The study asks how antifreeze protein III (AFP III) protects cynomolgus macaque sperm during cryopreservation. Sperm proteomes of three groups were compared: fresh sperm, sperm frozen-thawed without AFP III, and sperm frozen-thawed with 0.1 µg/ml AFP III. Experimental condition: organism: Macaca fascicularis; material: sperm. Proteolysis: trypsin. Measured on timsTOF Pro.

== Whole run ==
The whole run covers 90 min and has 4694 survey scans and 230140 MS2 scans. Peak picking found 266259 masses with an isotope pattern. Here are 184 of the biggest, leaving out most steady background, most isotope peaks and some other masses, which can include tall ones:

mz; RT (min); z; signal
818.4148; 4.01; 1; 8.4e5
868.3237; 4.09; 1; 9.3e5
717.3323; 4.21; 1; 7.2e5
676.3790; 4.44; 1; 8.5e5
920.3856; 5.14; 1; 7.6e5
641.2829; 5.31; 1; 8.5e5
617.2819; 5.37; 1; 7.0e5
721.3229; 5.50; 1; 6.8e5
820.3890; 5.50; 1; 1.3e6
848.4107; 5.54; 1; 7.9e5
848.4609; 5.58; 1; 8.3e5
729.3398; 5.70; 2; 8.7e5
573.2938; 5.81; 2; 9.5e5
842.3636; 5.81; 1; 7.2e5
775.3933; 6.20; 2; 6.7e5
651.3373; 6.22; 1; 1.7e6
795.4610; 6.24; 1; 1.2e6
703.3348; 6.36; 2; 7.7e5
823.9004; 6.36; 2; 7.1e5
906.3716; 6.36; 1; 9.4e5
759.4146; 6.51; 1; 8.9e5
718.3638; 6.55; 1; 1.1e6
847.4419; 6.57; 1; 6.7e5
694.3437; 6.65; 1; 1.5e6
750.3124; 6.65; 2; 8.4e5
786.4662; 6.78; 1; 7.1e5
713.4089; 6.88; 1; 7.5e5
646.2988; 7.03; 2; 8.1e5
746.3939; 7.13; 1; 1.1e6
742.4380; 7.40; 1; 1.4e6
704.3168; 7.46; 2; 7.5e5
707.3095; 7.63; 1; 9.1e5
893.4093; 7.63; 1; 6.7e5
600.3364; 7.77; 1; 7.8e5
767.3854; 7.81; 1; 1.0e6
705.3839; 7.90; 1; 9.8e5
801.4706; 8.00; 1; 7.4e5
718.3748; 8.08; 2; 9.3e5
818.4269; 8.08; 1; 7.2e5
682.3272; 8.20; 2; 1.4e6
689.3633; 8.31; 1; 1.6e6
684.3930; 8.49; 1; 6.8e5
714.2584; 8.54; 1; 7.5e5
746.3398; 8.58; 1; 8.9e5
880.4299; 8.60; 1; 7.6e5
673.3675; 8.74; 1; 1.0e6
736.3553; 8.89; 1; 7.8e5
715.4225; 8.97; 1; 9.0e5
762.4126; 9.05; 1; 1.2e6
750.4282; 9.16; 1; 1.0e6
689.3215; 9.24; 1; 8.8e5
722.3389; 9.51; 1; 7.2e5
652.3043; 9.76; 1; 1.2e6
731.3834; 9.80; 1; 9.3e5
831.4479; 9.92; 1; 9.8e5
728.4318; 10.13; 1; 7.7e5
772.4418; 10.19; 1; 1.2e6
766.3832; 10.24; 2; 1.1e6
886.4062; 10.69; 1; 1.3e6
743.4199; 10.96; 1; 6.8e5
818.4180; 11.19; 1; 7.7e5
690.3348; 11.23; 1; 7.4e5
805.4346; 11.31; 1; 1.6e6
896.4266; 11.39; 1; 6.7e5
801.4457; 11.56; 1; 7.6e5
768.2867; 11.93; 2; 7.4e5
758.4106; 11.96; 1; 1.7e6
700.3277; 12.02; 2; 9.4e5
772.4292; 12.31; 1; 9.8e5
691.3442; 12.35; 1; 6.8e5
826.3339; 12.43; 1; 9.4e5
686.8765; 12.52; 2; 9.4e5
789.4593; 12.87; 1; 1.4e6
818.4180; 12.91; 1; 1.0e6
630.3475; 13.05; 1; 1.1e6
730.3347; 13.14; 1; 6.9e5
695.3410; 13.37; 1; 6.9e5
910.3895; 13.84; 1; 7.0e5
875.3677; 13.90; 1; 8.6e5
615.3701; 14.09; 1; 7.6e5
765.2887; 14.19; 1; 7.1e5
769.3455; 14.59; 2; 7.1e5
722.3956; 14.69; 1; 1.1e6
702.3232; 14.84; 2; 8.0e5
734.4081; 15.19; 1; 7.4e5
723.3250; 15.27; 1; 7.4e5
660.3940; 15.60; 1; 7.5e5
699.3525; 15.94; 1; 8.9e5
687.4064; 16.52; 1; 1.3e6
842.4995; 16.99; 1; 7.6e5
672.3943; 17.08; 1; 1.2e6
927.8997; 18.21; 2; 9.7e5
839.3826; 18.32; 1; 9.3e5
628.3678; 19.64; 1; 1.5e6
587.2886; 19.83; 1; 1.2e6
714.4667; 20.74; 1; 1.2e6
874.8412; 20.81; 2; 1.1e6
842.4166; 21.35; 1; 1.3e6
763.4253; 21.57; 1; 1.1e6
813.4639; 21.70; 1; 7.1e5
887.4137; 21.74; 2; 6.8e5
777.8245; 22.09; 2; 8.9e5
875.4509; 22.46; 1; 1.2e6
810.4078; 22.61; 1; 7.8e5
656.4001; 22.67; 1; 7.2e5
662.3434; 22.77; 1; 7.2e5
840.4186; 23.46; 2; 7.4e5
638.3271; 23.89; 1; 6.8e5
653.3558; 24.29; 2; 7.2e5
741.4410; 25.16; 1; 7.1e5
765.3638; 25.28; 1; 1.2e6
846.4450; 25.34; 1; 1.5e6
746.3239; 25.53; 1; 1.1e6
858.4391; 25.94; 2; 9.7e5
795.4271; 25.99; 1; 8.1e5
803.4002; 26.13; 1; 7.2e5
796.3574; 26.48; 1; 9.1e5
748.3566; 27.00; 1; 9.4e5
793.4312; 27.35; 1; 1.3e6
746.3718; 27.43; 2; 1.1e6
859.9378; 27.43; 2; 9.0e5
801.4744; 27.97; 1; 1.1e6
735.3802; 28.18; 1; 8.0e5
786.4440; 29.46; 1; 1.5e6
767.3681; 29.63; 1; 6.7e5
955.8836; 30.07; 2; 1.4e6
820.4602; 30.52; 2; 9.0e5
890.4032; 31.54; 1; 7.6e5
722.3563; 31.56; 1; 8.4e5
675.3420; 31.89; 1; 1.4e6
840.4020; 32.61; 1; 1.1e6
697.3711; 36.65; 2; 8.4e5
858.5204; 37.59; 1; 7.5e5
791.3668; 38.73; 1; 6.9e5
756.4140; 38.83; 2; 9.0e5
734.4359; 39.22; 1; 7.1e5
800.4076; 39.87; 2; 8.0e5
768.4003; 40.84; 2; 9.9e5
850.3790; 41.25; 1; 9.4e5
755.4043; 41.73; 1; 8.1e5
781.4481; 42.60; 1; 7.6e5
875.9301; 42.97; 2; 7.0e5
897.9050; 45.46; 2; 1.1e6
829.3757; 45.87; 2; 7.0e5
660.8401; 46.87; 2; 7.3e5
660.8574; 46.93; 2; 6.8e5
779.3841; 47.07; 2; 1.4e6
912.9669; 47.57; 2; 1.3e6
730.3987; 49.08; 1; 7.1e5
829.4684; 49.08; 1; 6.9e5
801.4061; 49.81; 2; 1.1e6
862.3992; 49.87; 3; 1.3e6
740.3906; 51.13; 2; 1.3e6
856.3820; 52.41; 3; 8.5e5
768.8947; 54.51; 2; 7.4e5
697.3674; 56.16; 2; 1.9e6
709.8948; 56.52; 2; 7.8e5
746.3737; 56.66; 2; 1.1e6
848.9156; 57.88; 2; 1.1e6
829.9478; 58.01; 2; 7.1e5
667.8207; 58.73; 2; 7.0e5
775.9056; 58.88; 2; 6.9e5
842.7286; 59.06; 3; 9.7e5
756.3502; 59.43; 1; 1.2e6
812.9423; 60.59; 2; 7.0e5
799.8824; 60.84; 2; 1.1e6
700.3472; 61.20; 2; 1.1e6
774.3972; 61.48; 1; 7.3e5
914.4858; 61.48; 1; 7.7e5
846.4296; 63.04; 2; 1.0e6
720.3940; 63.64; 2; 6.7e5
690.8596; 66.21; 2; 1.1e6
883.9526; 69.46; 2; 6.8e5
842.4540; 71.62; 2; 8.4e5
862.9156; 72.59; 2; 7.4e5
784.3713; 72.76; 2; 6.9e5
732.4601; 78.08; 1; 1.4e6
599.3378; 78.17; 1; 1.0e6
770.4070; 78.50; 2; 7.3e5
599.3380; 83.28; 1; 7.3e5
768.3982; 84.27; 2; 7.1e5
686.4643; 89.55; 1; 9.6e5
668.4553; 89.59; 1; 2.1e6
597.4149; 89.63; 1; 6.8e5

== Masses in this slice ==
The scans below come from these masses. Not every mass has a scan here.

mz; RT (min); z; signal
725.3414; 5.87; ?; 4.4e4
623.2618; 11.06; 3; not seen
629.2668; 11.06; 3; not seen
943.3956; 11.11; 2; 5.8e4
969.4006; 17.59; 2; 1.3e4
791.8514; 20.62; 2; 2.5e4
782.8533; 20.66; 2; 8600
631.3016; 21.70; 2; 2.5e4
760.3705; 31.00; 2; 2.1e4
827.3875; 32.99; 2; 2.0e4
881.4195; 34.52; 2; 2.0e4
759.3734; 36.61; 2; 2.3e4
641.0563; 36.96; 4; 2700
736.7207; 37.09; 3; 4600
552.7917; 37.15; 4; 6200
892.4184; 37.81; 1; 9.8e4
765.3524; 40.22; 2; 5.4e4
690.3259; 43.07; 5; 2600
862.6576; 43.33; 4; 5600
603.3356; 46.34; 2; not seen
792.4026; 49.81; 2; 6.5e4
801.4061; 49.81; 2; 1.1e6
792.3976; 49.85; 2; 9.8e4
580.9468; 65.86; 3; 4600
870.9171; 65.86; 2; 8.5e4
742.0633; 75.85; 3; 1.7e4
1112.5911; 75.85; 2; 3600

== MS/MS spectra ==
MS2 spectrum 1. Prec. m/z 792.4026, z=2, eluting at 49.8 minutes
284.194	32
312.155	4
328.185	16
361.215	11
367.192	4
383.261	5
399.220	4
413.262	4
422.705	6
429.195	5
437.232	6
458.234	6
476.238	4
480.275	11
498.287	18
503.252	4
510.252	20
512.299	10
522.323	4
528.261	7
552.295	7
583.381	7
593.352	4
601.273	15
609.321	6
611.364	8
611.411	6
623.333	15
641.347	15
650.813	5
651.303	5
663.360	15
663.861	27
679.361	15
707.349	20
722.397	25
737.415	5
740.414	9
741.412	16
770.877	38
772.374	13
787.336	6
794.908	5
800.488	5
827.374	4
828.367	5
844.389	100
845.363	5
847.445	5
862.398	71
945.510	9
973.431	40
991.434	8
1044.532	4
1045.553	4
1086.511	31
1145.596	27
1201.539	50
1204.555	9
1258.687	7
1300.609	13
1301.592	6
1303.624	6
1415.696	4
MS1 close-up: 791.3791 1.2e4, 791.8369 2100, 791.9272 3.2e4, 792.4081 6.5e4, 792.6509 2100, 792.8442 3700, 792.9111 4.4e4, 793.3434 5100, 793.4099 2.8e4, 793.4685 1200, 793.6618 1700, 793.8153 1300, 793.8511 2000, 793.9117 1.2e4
Peak identities: 361.215 [y3] | 458.234 [y4] | 844.389 [y8] | 973.431 [y9] | 1086.511 [y10] | 1201.539 [y11] | 601.273 [y11++] | 1300.609 [y12] | 650.813 [y12++] | 707.349 [y13++] | 284.194 [b3] | 383.261 [b4] | 498.287 [b5] | 611.364 [b6] | 740.414 [b7] | 480.275 [b5-H2O] | 722.397 [b7-H2O] | 328.185 [internal-LVD]
Candidates:
* AVLVDLEPGTMD[-18.0106]SVR | about even, 55%
* AVLVDLEPGT[-18.0106]MDSVR | less likely, 25%
* anything else | less likely, 20%

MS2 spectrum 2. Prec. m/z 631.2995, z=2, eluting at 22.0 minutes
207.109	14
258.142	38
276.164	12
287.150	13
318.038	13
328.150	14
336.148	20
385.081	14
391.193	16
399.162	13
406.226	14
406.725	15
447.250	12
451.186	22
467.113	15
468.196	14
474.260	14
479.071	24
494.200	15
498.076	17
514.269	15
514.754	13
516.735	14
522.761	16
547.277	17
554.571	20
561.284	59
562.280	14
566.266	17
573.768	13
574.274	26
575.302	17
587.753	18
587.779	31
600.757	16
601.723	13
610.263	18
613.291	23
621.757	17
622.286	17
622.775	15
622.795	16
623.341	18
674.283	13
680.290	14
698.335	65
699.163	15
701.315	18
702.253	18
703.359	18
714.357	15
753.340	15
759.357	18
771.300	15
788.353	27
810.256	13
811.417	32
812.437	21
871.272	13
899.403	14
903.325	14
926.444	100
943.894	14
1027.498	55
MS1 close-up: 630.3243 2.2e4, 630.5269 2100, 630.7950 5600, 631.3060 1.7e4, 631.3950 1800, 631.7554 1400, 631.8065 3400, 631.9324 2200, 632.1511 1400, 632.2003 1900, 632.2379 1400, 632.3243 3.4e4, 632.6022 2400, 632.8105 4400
Peak identities: 474.260 [y4] | 561.284 [y5] | 698.335 [y6] | 811.417 [y7] | 406.226 [y7++] | 926.444 [y8] | 1027.498 [y9] | 587.779 [y10++] | 336.148 [b3] | 451.186 [b4] | 701.315 [b6] | 788.353 [b7] | 258.142 [y2-H2O] | 207.109 [a2] | 622.286 [p-H2O++] | 622.795 [p-NH3++] | 328.150 [internal-PTE]
Candidates:
* SFTDLHSPTEK | almost certain, 99%

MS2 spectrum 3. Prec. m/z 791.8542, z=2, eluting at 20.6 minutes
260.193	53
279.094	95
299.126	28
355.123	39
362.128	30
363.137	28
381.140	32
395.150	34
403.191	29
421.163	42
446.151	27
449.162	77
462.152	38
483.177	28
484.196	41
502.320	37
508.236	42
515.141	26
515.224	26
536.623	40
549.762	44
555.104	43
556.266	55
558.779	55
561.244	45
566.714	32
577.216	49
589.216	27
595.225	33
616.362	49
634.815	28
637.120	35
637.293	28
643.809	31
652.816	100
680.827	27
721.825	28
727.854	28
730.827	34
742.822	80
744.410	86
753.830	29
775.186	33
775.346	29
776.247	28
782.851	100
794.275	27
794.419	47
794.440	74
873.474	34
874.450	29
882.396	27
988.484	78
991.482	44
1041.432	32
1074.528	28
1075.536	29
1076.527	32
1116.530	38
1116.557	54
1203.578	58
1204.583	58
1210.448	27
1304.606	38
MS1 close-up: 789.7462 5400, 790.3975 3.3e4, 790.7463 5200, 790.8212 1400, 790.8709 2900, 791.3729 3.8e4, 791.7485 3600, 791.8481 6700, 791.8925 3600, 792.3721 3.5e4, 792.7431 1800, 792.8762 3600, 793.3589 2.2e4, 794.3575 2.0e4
Peak identities: 260.193 [y2] | 502.320 [y4] | 616.362 [y5] | 744.410 [y6] | 873.474 [y7] | 988.484 [y8] | 1116.557 [y9] | 558.779 [y9++] | 1203.578 [y10] | 1304.606 [y11] | 652.816 [y11++] | 279.094 [b2] | 595.225 [b5] | 1210.448 [b10] | 549.762 [y9-H2O++] | 643.809 [y11-H2O++] | 362.128 [b3-H2O] | 449.162 [b4-H2O] | 577.216 [b5-H2O] | 782.851 [p-H2O++] | 1204.583 [y10 iso1]
Candidates:
* YDTSQDEQNELLK | almost certain, 99%

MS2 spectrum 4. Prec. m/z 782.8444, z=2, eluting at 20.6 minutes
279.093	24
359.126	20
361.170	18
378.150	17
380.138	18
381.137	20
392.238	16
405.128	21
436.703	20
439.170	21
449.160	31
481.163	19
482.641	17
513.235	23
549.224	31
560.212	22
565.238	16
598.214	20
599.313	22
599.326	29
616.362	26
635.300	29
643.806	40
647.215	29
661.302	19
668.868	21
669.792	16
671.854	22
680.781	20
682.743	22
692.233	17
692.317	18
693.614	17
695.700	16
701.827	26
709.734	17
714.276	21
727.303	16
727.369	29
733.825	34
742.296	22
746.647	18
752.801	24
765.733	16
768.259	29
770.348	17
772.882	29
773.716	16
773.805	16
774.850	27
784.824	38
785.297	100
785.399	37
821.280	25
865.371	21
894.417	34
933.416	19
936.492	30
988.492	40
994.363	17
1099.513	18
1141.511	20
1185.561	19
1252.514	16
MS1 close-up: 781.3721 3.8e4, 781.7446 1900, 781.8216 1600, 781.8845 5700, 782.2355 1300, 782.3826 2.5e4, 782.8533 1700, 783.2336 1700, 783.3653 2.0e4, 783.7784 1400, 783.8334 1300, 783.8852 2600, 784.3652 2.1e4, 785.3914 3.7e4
Compared with scan 3, this peptide measures about 18.02 Da lighter. The peaks in common include scan 3's b2, y5 and y8. Moved by the same mass, divided by the ion's charge: scan 3's y10 to 1185.561, y11++ to 643.806.
Peak identities: 616.362 [y5] | 988.492 [y8] | 1185.561 [y10] | 643.806 [y11++] | 279.093 [b2] | 380.138 [b3] | 449.160 [b4] | 692.233 [b6] | 821.280 [b7] | 599.326 [y5-NH3] | 1099.513 [y9-NH3] | 635.300 [y11-NH3++] | 692.317 [y12-H2O++]
Candidates:
* YDTS[-18.0106]QDEQNELLK | highly likely, 85%
* anything else | less likely, 15%

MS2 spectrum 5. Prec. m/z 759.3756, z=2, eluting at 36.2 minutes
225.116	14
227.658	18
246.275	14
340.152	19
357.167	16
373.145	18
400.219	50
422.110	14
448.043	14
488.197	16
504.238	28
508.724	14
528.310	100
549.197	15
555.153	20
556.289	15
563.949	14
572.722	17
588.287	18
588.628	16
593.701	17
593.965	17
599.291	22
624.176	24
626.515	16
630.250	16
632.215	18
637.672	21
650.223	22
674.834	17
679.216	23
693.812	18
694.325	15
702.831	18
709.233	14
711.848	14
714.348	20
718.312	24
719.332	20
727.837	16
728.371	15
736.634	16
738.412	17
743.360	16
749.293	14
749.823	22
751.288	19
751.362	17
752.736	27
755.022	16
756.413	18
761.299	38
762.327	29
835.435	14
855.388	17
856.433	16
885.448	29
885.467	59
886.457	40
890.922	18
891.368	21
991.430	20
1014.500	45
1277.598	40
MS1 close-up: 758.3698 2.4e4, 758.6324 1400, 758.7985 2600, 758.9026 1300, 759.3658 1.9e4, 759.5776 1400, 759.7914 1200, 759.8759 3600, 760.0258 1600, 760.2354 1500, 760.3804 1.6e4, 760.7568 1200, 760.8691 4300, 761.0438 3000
Peak identities: 400.219 [y4] | 528.310 [y5] | 756.413 [y7] | 885.467 [y8] | 1014.500 [y9] | 702.831 [y12++] | 504.238 [b4] | 762.327 [b6] | 891.368 [b7] | 738.412 [y7-H2O] | 694.325 [y12-NH3++] | 340.152 [b3-NH3] | 599.291 [b10-H2O++]
Candidates:
* LQDFEEEVKPIGN | almost certain, 99%

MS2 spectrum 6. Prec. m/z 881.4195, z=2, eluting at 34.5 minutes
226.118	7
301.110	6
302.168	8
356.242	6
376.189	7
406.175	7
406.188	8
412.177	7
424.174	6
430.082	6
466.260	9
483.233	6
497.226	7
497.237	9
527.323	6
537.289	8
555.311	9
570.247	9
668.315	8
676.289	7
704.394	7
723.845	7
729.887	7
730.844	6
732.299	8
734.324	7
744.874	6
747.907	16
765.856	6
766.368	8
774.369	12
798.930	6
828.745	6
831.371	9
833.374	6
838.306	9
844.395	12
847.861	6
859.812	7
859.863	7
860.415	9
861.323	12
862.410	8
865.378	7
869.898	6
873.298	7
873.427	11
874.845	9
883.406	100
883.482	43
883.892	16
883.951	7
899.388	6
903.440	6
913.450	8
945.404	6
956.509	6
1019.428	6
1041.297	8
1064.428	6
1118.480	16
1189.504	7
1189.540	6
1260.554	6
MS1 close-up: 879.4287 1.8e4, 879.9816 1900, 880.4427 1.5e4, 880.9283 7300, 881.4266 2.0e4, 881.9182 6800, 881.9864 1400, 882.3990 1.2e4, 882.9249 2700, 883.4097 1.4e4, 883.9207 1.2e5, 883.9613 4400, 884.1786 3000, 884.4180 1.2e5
Peak identities: 406.188 [y3] | 732.299 [y5] | 831.371 [y6] | 1118.480 [y9] | 1189.540 [y10] | 1260.554 [y11] | 730.844 [y13++] | 774.369 [y14++] | 302.168 [b3] | 860.415 [b9] | 765.856 [y14-NH3++] | 555.311 [b6-H2O] | 913.450 [b10-H2O]
Candidates:
* LTSVTAADTAVYYC[+57.0215]AR | almost certain, 99%

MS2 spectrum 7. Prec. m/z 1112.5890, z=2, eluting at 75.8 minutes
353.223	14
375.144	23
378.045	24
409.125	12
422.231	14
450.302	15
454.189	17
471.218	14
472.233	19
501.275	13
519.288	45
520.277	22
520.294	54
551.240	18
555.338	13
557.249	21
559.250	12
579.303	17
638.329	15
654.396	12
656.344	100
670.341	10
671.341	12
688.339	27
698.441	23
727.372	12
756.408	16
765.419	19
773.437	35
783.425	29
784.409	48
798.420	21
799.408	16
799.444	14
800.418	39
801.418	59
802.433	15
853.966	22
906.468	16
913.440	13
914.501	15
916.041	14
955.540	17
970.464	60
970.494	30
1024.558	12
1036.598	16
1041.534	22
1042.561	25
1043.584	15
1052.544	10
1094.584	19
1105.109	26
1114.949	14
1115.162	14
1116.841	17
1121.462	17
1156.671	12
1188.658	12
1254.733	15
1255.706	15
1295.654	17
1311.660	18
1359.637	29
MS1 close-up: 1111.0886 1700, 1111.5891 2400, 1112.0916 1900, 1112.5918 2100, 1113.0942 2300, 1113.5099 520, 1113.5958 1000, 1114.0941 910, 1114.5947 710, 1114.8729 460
Peak identities: 422.231 [y3] | 519.288 [y4] | 656.344 [y5] | 727.372 [y6] | 798.420 [y7] | 913.440 [y8] | 970.464 [y9] | 853.966 [y16++] | 688.339 [b7] | 801.418 [b8] | 914.501 [b9] | 1042.561 [b10] | 1254.733 [b12] | 501.275 [y4-H2O] | 557.249 [b6-H2O] | 670.341 [b7-H2O] | 783.425 [b8-H2O] | 1024.558 [b10-H2O] | 773.437 [a8] | 375.144 [internal-TSEG]
Candidates:
* LSTSEGLILQLVGDAAHPQFK | highly likely, 90%

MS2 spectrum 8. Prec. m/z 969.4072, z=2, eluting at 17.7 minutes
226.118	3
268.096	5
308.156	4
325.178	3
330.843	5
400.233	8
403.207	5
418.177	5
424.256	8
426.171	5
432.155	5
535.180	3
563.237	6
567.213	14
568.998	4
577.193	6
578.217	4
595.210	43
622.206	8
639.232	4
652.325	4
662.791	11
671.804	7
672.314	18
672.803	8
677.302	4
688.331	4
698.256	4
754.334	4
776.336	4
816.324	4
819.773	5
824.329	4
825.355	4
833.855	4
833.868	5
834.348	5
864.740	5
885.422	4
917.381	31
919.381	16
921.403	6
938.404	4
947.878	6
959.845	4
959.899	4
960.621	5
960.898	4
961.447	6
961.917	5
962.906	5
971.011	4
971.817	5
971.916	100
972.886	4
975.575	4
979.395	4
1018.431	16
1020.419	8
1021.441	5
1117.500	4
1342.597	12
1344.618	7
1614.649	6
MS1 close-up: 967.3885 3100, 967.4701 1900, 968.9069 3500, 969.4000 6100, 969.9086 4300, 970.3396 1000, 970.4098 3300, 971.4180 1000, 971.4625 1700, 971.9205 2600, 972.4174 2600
Peak identities: 403.207 [y3] | 563.237 [y4] | 917.381 [y7] | 1018.431 [y8] | 1342.597 [y11] | 671.804 [y11++] | 432.155 [b4] | 595.210 [b5] | 919.381 [b8] | 1020.419 [b9] | 1117.500 [b10] | 662.791 [y11-H2O++] | 577.193 [b5-H2O] | 959.899 [p-H2O++] | 652.325 [internal-PQVTPE]
Candidates:
* VDC[+57.0215]GYPQVTPEQC[+57.0215]NNR as its M+1 isotope | more likely than not, 75%
* anything else | less likely, 25%

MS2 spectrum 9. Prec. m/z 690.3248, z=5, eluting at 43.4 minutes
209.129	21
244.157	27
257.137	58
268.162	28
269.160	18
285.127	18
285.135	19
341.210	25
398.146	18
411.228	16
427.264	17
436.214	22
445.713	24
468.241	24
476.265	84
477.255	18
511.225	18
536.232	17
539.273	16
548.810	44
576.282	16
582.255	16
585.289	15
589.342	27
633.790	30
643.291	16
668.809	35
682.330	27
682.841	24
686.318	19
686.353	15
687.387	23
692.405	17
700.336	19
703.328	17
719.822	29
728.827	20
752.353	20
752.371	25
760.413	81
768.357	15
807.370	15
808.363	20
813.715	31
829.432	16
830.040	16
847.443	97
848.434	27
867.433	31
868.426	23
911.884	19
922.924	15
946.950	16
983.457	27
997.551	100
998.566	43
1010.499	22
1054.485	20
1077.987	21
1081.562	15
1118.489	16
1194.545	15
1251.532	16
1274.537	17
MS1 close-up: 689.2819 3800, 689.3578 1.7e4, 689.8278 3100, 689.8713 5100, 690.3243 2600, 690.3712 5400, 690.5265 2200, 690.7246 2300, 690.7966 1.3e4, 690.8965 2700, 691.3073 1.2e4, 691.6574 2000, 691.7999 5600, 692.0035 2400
Peak identities: 476.265 [y4] | 589.342 [y5] | 760.413 [y7] | 847.443 [y8] | 1010.499 [y9] | 946.950 [y18++] | 285.135 [b2] | 511.225 [b4] | 582.255 [b5] | 752.371 [b7] | 576.282 [b10++] | 633.790 [b11++] | 686.353 [y6-NH3] | 829.432 [y8-H2O] | 436.214 [b8-H2O++] | 257.137 [a2] | 468.241 [internal-PEAGI]
Candidates:
* HFPEAGIHYVDSTTGDGKPLAEDYSGNISLEK | highly likely, 90%

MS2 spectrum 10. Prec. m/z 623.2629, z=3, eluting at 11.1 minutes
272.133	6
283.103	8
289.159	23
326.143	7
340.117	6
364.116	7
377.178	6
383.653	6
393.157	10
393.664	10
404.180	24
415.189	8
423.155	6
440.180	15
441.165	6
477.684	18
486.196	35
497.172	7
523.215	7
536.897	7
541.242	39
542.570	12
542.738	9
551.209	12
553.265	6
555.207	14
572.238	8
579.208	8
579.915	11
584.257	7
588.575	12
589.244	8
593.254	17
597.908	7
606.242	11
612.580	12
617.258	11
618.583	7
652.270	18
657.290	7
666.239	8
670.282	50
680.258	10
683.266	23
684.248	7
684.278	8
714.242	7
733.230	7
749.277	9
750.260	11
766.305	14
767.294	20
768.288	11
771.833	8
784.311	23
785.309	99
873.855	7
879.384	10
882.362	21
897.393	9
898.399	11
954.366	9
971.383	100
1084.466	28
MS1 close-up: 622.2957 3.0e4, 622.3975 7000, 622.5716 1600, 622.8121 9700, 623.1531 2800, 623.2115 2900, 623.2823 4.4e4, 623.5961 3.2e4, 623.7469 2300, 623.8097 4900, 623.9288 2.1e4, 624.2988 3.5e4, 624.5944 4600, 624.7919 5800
Peak identities: 289.159 [y2] | 404.180 [y3] | 541.242 [y4] | 670.282 [y5] | 785.309 [y6] | 393.157 [y6++] | 971.383 [y7] | 486.196 [y7++] | 1084.466 [y8] | 542.738 [y8++] | 593.254 [y9++] | 657.290 [y10++] | 441.165 [b4] | 555.207 [b5] | 683.266 [b6] | 784.311 [b7] | 897.393 [b8] | 272.133 [y2-NH3] | 652.270 [y5-H2O] | 768.288 [y6-NH3] | 954.366 [y7-NH3] | 477.684 [y7-NH3++] | 584.257 [y9-H2O++] | 423.155 [b4-H2O] | 666.239 [b6-NH3] | 766.305 [b7-H2O] | 767.294 [b7-NH3] | 879.384 [b8-H2O] | 617.258 [p-H2O+++] | 440.180 [internal-T[-18.0106]NNQ]
Candidates:
* NET[-18.0106]NNQTIWDEHDNR | about even, 55%
* NE[-18.0106]TNNQTIWDEHDNR | less likely, 30%

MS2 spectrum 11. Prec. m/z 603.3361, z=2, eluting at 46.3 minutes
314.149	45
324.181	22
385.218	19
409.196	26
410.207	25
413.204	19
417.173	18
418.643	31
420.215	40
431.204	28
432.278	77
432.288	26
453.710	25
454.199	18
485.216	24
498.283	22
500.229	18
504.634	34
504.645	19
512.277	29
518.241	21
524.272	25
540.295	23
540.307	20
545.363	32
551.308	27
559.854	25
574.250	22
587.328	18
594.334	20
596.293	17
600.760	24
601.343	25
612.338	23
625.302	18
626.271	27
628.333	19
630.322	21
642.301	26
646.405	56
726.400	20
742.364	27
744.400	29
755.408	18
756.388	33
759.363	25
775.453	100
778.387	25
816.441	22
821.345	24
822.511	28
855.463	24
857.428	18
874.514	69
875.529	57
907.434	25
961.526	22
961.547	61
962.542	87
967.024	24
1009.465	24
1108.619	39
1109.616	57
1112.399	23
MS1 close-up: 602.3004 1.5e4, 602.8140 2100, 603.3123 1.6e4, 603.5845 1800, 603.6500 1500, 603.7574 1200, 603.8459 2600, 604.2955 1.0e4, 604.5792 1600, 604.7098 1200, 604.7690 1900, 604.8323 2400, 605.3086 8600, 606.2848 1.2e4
Peak identities: 432.278 [y4] | 545.363 [y5] | 646.405 [y6] | 775.453 [y7] | 874.514 [y8] | 961.547 [y9] | 1108.619 [y10] | 314.149 [b3-H2O] | 756.388 [b7-H2O] | 857.428 [b8-H2O] | 594.334 [p-H2O++]
Candidates:
* PFSVETLTLAK | almost certain, 99%

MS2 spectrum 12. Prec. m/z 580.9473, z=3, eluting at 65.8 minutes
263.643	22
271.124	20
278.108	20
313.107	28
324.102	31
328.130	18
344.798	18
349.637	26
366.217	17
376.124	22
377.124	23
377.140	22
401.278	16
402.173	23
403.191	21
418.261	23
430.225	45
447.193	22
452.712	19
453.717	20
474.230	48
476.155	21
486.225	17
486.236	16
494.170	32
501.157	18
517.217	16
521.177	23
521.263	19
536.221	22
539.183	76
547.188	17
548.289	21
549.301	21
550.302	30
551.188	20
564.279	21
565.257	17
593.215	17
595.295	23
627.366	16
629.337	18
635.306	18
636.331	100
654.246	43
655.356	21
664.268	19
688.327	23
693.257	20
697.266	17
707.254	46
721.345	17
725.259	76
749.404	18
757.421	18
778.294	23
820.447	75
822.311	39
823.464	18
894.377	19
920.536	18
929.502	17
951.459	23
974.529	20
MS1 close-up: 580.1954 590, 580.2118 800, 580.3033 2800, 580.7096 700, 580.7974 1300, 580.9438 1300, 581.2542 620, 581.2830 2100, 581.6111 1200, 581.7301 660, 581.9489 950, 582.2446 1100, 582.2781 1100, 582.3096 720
Peak identities: 418.261 [y4] | 549.301 [y5] | 636.331 [y6] | 749.404 [y7] | 820.447 [y8] | 324.102 [b2] | 539.183 [b4] | 725.259 [b5] | 822.311 [b6] | 521.177 [b4-H2O] | 707.254 [b5-H2O] | 697.266 [a5] | 376.124 [internal-C[+57.0215]NT] | 402.173 [internal-NTW]
Candidates:
* YC[+57.0215]NTWPVAISMLASK | almost certain, 99%

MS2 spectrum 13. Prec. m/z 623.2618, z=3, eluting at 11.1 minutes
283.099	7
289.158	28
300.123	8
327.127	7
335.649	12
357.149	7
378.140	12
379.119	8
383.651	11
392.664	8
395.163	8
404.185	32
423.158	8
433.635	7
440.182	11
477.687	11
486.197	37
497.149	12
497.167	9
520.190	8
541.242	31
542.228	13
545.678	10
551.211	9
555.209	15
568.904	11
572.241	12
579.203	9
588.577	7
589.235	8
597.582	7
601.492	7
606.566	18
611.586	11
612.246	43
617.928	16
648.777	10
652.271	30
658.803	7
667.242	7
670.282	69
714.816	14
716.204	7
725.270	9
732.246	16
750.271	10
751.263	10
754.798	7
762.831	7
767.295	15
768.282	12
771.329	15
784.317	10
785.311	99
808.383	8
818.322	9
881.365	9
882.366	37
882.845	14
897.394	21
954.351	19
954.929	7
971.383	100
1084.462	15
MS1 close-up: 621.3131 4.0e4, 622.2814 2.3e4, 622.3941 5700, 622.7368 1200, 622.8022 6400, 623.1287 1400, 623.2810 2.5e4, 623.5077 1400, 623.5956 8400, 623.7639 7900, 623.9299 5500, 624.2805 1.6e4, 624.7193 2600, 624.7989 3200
Peak identities: 289.158 [y2] | 404.185 [y3] | 541.242 [y4] | 670.282 [y5] | 335.649 [y5++] | 785.311 [y6] | 971.383 [y7] | 486.197 [y7++] | 1084.462 [y8] | 771.329 [y12++] | 327.127 [b3] | 555.209 [b5] | 784.317 [b7] | 897.394 [b8] | 652.271 [y5-H2O] | 768.282 [y6-NH3] | 954.351 [y7-NH3] | 477.687 [y7-NH3++] | 648.777 [y10-NH3++] | 762.831 [y12-NH3++] | 423.158 [b4-H2O] | 767.295 [b7-NH3] | 357.149 [internal-NNQ] | 440.182 [internal-T[-18.0106]NNQ]
Candidates:
* NET[-18.0106]NNQTIWDEHDNR | about even, 60%
* NE[-18.0106]TNNQTIWDEHDNR | less likely, 30%

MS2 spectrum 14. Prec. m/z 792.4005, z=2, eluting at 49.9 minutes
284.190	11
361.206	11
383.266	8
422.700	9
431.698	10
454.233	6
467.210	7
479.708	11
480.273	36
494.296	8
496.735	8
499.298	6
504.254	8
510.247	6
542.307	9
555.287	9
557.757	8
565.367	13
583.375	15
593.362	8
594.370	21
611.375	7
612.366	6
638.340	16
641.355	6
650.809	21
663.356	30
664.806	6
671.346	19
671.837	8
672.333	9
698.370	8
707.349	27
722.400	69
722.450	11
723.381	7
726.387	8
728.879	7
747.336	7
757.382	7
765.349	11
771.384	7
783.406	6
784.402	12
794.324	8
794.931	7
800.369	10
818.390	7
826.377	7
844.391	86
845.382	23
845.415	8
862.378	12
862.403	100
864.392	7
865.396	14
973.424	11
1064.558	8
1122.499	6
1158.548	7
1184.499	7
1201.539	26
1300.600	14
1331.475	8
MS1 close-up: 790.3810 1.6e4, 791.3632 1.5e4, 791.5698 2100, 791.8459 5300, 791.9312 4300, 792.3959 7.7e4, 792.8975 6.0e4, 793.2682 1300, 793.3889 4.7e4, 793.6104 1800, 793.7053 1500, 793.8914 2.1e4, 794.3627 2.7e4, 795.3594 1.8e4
Peak identities: 747.336 [y7] | 844.391 [y8] | 422.700 [y8++] | 973.424 [y9] | 1201.539 [y11] | 1300.600 [y12] | 650.809 [y12++] | 707.349 [y13++] | 284.190 [b3] | 383.266 [b4] | 611.375 [b6] | 826.377 [y8-H2O] | 1184.499 [y11-NH3] | 480.273 [b5-H2O] | 593.362 [b6-H2O] | 722.400 [b7-H2O] | 583.375 [a6] | 783.406 [p-H2O++]
Candidates:
* AVLVDLEPGT[-18.0106]MDSVR | less likely, 20%
* AVLVDLE[-18.0106]PGTMDSVR | less likely, 20%
* AVLVD[-18.0106]LEPGTMDSVR | less likely, 15%
* AVLVDLEPGTMDS[-18.0106]VR | less likely, 15%
* anything else | less likely, 30%

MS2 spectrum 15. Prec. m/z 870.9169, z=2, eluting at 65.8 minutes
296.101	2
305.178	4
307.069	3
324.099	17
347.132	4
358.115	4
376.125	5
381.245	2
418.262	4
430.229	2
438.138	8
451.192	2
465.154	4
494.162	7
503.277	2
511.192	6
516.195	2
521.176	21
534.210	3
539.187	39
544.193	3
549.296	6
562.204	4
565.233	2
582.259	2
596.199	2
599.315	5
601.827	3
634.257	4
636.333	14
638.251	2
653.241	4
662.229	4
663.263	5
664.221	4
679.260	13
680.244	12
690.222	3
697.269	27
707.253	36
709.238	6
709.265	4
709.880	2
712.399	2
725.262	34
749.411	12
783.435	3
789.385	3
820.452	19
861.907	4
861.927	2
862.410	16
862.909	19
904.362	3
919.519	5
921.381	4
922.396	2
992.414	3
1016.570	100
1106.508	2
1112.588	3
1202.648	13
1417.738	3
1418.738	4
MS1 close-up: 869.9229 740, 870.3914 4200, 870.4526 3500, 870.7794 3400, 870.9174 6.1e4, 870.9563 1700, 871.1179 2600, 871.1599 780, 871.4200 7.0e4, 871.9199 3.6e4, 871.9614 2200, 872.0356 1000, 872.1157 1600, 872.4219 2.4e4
Same neutral mass as scan 12, at another charge and at about the same time. Recurring here: that scan's b2, b4, b5, y4, y5, y6, y7 and y8.
Peak identities: 305.178 [y3] | 418.262 [y4] | 549.296 [y5] | 636.333 [y6] | 749.411 [y7] | 820.452 [y8] | 919.519 [y9] | 1016.570 [y10] | 1202.648 [y11] | 601.827 [y11++] | 1417.738 [y13] | 789.385 [y14++] | 324.099 [b2] | 438.138 [b3] | 539.187 [b4] | 725.262 [b5] | 921.381 [b7] | 992.414 [b8] | 521.176 [b4-H2O] | 707.253 [b5-H2O] | 904.362 [b7-NH3] | 296.101 [a2] | 511.192 [a4] | 697.269 [a5] | 861.907 [p-H2O++] | 862.410 [p-NH3++] | 358.115 [internal-C[+57.0215]NT-H2O] | 376.125 [internal-C[+57.0215]NT] | 381.245 [internal-PVAI] | 562.204 [internal-C[+57.0215]NTW] | 599.315 [internal-PVAISM] | 862.909 [p-NH3++ iso1] | 1418.738 [y13 iso1]
Candidates:
* YC[+57.0215]NTWPVAISMLASK | almost certain, 99%

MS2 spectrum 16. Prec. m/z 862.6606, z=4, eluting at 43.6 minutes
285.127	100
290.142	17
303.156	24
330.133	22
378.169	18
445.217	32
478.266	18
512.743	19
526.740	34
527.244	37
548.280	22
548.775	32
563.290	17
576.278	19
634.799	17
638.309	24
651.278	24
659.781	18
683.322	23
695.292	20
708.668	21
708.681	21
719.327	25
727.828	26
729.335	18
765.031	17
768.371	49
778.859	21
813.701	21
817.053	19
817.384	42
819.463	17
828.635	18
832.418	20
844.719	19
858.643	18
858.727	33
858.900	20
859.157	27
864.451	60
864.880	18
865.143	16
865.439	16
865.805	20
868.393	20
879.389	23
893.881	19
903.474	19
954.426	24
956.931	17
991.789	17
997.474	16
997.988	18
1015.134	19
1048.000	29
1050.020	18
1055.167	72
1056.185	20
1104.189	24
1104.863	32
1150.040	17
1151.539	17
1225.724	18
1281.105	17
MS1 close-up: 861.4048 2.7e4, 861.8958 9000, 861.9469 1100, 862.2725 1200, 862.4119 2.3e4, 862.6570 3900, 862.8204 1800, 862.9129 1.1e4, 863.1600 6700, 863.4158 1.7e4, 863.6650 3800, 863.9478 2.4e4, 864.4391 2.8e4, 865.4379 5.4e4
Peak identities: 768.371 [y14++] | 832.418 [y15++] | 997.474 [y19++] | 1048.000 [y20++] | 1055.167 [y30+++] | 1104.189 [y31+++] | 285.127 [b2] | 445.217 [b8++] | 526.740 [b9++] | 1151.539 [b10] | 576.278 [b10++] | 727.828 [b13++] | 956.931 [b18++] | 527.244 [b9++ iso1]
Candidates:
* HFPEAGIHYVDSTTGDGKPLAEDYSGNISLEK | highly likely, 90%

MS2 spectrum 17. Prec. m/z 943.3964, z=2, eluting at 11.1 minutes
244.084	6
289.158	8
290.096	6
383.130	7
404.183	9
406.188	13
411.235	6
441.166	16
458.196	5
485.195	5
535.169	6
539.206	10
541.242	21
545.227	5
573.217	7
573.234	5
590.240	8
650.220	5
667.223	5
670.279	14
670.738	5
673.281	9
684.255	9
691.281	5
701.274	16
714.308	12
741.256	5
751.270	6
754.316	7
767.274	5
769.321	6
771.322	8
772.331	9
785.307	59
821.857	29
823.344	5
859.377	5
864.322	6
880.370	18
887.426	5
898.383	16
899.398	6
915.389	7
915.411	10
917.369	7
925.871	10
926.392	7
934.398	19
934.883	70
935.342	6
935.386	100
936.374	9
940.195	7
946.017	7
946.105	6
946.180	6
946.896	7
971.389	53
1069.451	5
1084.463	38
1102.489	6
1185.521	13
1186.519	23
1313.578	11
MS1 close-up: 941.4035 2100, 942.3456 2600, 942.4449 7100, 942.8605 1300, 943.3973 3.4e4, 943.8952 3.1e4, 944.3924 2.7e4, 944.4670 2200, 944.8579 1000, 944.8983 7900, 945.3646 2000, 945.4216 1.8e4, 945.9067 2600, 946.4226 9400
Peak identities: 289.158 [y2] | 404.183 [y3] | 541.242 [y4] | 670.279 [y5] | 785.307 [y6] | 971.389 [y7] | 1084.463 [y8] | 1185.521 [y9] | 1313.578 [y10] | 714.308 [y11++] | 771.322 [y12++] | 821.857 [y13++] | 573.234 [b5] | 701.274 [b6] | 915.411 [b8] | 441.166 [b4-H2O] | 684.255 [b6-NH3] | 898.383 [b8-NH3] | 545.227 [a5] | 673.281 [a6] | 934.398 [p-H2O++] | 934.883 [p-NH3++] | 458.196 [internal-TNNQ] | 935.386 [p-NH3++ iso1]
Candidates:
* NETNNQTIWDEHDNR | almost certain, 99%

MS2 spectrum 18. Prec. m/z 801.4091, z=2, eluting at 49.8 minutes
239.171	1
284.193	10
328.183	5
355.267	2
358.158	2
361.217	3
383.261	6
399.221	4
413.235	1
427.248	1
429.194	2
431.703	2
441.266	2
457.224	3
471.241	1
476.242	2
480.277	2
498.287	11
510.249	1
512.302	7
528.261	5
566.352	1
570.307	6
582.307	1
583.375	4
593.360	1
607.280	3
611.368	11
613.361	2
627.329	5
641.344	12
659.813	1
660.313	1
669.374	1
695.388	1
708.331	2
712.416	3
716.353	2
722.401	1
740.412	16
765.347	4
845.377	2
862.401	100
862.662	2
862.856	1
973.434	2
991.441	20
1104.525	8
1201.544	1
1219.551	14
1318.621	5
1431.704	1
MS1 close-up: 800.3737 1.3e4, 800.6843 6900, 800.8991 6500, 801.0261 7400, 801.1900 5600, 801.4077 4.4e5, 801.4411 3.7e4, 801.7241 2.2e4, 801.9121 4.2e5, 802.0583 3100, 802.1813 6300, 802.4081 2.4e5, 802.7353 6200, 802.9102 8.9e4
Peak identities: 361.217 [y3] | 476.242 [y4] | 607.280 [y5] | 708.331 [y6] | 765.347 [y7] | 862.401 [y8] | 431.703 [y8++] | 991.441 [y9] | 1104.525 [y10] | 1219.551 [y11] | 1318.621 [y12] | 659.813 [y12++] | 1431.704 [y13] | 716.353 [y13++] | 284.193 [b3] | 383.261 [b4] | 498.287 [b5] | 611.368 [b6] | 740.412 [b7] | 845.377 [y8-NH3] | 973.434 [y9-H2O] | 1201.544 [y11-H2O] | 480.277 [b5-H2O] | 593.360 [b6-H2O] | 722.401 [b7-H2O] | 355.267 [a4] | 583.375 [a6] | 712.416 [a7] | 328.183 [internal-LVD] | 358.158 [internal-DLE] | 427.248 [internal-VLVD] | 441.266 [internal-LVDL] | 457.224 [internal-VDLE] | 660.313 [y12++ iso1]
Candidates:
* AVLVDLEPGTMDSVR | almost certain, 99%

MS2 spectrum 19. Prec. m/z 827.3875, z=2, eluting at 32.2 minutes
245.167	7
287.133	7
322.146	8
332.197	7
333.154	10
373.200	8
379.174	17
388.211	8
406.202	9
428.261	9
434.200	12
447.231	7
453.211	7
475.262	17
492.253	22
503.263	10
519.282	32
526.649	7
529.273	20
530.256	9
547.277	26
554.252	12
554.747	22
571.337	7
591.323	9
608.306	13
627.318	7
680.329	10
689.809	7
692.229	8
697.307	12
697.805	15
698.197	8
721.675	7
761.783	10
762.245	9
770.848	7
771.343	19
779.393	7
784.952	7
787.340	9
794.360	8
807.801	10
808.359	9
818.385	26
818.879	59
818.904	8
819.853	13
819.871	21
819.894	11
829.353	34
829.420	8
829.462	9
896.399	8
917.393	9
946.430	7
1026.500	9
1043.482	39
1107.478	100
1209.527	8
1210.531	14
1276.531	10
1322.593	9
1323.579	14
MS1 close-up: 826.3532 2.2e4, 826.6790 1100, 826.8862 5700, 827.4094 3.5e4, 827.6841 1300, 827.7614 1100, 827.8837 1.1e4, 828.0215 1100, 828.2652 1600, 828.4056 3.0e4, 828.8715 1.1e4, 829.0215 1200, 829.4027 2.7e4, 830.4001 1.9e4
Peak identities: 322.146 [y2] | 379.174 [y3] | 492.253 [y4] | 591.323 [y5] | 1107.478 [y10] | 554.252 [y10++] | 1322.593 [y12] | 697.307 [y13++] | 770.848 [y14++] | 332.197 [b3] | 547.277 [b5] | 428.261 [y4-CH4SO] | 946.430 [y9-CH4SO] | 1043.482 [y10-CH4SO] | 529.273 [b5-H2O] | 530.256 [b5-NH3] | 627.318 [b6-NH3] | 829.353 [b8-NH3] | 818.385 [p-H2O++] | 818.879 [p-NH3++] | 287.133 [internal-ANT] | 333.154 [internal-FAN] | 434.200 [internal-FANT] | 697.805 [y13++ iso1]
Candidates:
* IFANTPDSGC[+57.0215]VLGM[+15.9949]R | almost certain, 99%

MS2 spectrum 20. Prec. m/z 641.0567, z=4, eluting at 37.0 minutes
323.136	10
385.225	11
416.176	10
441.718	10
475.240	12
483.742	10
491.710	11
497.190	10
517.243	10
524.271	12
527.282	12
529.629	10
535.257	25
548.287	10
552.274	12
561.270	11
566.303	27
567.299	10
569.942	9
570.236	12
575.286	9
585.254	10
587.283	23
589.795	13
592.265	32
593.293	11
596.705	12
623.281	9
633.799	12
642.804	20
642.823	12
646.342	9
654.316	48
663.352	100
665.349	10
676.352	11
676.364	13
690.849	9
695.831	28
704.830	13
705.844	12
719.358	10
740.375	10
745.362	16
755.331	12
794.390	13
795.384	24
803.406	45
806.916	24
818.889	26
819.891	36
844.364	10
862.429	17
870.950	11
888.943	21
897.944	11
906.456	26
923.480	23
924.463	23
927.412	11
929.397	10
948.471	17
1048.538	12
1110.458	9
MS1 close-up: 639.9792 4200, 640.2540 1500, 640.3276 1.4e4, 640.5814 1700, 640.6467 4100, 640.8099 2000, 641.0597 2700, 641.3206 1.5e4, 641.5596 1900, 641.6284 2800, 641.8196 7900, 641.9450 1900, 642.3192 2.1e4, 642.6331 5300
Peak identities: 566.303 [y5] | 663.352 [y6] | 794.390 [y7] | 740.375 [b6] | 948.471 [b8] | 524.271 [b9++] | 589.795 [b10++] | 654.316 [b11++] | 704.830 [b12++] | 818.889 [b14++] | 695.831 [b12-H2O++] | 745.362 [b13-H2O++] | 517.243 [internal-PGPQH]
Candidates:
* MNLRPQHAVMETVEMMPGPQHK | highly likely, 90%

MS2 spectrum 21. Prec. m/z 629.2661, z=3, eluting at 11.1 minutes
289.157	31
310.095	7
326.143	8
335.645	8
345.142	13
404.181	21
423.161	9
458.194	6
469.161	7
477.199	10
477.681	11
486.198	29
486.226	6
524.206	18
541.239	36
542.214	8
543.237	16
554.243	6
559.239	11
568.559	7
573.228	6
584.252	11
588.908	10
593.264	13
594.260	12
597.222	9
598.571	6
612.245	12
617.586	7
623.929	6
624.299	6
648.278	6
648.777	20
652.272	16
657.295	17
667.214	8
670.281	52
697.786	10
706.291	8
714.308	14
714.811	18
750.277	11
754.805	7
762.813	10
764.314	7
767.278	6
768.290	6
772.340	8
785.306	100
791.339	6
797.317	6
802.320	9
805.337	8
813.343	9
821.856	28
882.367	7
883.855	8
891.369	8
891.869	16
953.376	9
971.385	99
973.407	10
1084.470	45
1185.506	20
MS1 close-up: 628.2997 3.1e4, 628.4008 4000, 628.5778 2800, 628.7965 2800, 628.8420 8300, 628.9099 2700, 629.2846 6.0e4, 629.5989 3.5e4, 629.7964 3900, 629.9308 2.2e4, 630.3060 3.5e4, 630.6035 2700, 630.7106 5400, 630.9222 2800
Same neutral mass as scan 17, at another charge and at about the same time. Shared peaks include that scan's y4, y5, y6, y7, y8, y9, y11++ and y13++.
Peak identities: 289.157 [y2] | 404.181 [y3] | 541.239 [y4] | 670.281 [y5] | 335.645 [y5++] | 785.306 [y6] | 971.385 [y7] | 486.198 [y7++] | 1084.470 [y8] | 1185.506 [y9] | 593.264 [y9++] | 657.295 [y10++] | 714.308 [y11++] | 821.856 [y13++] | 345.142 [b3] | 573.228 [b5] | 802.320 [b7] | 524.206 [y4-NH3] | 652.272 [y5-H2O] | 768.290 [y6-NH3] | 953.376 [y7-H2O] | 477.199 [y7-H2O++] | 477.681 [y7-NH3++] | 584.252 [y9-H2O++] | 648.278 [y10-H2O++] | 648.777 [y10-NH3++] | 762.813 [y12-NH3++] | 813.343 [y13-NH3++] | 458.194 [internal-TNNQ] | 714.811 [y11++ iso1]
Candidates:
* NETNNQTIWDEHDNR | almost certain, 99%

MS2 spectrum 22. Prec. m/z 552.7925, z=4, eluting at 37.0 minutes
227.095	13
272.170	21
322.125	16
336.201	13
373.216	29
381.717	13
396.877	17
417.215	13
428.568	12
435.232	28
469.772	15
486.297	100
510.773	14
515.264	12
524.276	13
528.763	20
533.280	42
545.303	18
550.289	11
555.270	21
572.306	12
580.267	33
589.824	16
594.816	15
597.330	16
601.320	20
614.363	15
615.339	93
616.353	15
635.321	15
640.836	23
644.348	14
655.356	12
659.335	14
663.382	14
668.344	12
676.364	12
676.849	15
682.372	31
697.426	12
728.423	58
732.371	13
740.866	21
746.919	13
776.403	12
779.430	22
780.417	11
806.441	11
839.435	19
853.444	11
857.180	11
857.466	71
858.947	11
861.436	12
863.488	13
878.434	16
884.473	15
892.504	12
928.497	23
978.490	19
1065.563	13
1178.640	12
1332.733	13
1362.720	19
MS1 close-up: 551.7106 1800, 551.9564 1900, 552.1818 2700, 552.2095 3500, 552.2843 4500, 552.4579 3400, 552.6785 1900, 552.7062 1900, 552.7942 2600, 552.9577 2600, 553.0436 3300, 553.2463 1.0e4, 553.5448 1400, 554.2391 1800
Peak identities: 272.170 [y2] | 373.216 [y3] | 486.297 [y4] | 615.339 [y5] | 728.423 [y6] | 857.466 [y7] | 928.497 [y8] | 1065.563 [y9] | 533.280 [y9++] | 1178.640 [y10] | 589.824 [y10++] | 1362.720 [y12] | 853.444 [y15++] | 682.372 [y18+++] | 572.306 [b10++] | 640.836 [b11++] | 740.866 [b13++] | 597.330 [y5-H2O] | 524.276 [y9-H2O++] | 435.232 [internal-PSIH] | 555.270 [internal-PELSQ]
Candidates:
* YPELSQKPSIHAELELTPR | almost certain, 99%

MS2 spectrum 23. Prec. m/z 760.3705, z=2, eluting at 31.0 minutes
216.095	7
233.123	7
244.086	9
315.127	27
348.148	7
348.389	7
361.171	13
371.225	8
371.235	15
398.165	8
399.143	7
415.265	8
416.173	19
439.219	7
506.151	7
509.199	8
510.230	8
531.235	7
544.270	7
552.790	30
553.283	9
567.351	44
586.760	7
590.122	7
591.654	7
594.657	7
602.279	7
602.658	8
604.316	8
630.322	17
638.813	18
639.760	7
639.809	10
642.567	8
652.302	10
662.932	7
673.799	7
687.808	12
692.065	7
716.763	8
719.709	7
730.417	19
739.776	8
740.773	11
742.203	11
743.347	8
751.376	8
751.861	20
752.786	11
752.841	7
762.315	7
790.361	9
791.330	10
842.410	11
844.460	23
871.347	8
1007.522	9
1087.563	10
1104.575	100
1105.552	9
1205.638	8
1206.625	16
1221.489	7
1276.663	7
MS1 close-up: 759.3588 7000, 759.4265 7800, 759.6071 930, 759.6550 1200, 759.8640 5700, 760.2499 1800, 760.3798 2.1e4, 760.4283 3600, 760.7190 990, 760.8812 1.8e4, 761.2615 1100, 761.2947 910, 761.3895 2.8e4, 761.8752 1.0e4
Peak identities: 371.235 [y3] | 567.351 [y5] | 730.417 [y6] | 844.460 [y7] | 1007.522 [y8] | 1104.575 [y9] | 552.790 [y9++] | 1276.663 [y11] | 315.127 [b3] | 416.173 [b4] | 544.270 [y9-NH3++] | 630.322 [y11-NH3++] | 398.165 [b4-H2O] | 399.143 [b4-NH3] | 216.095 [a2] | 751.376 [p-H2O++] | 751.861 [p-NH3++]
Candidates:
* NEATPYNYPVPVR | almost certain, 99%

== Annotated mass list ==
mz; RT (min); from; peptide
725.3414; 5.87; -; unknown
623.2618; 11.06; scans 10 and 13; NET[-18.0106]NNQTIWDEHDNR (site uncertain)
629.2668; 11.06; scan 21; NETNNQTIWDEHDNR
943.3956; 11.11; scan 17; NETNNQTIWDEHDNR
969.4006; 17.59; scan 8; VDC[+57.0215]GYPQVTPEQC[+57.0215]NNR as its M+1 isotope (uncertain)
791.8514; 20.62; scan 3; YDTSQDEQNELLK
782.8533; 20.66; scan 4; YDTS[-18.0106]QDEQNELLK
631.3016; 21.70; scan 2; SFTDLHSPTEK
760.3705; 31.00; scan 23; NEATPYNYPVPVR
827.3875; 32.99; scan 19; IFANTPDSGC[+57.0215]VLGM[+15.9949]R
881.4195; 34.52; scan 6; LTSVTAADTAVYYC[+57.0215]AR
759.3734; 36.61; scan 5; LQDFEEEVKPIGN
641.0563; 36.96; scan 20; MNLRPQHAVMETVEMMPGPQHK
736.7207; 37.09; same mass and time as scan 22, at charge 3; YPELSQKPSIHAELELTPR
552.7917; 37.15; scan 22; YPELSQKPSIHAELELTPR
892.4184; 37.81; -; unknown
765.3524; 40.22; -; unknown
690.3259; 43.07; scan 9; HFPEAGIHYVDSTTGDGKPLAEDYSGNISLEK
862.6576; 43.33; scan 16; HFPEAGIHYVDSTTGDGKPLAEDYSGNISLEK
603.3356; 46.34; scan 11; PFSVETLTLAK
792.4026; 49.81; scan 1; AVLVDLEPGTMD[-18.0106]SVR (uncertain)
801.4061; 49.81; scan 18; AVLVDLEPGTMDSVR
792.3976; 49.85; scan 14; AVLVDLEPGT[-18.0106]MDSVR (only a guess)
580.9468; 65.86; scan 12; YC[+57.0215]NTWPVAISMLASK
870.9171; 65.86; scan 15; YC[+57.0215]NTWPVAISMLASK
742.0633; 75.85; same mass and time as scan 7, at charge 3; LSTSEGLILQLVGDAAHPQFK
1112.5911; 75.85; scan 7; LSTSEGLILQLVGDAAHPQFK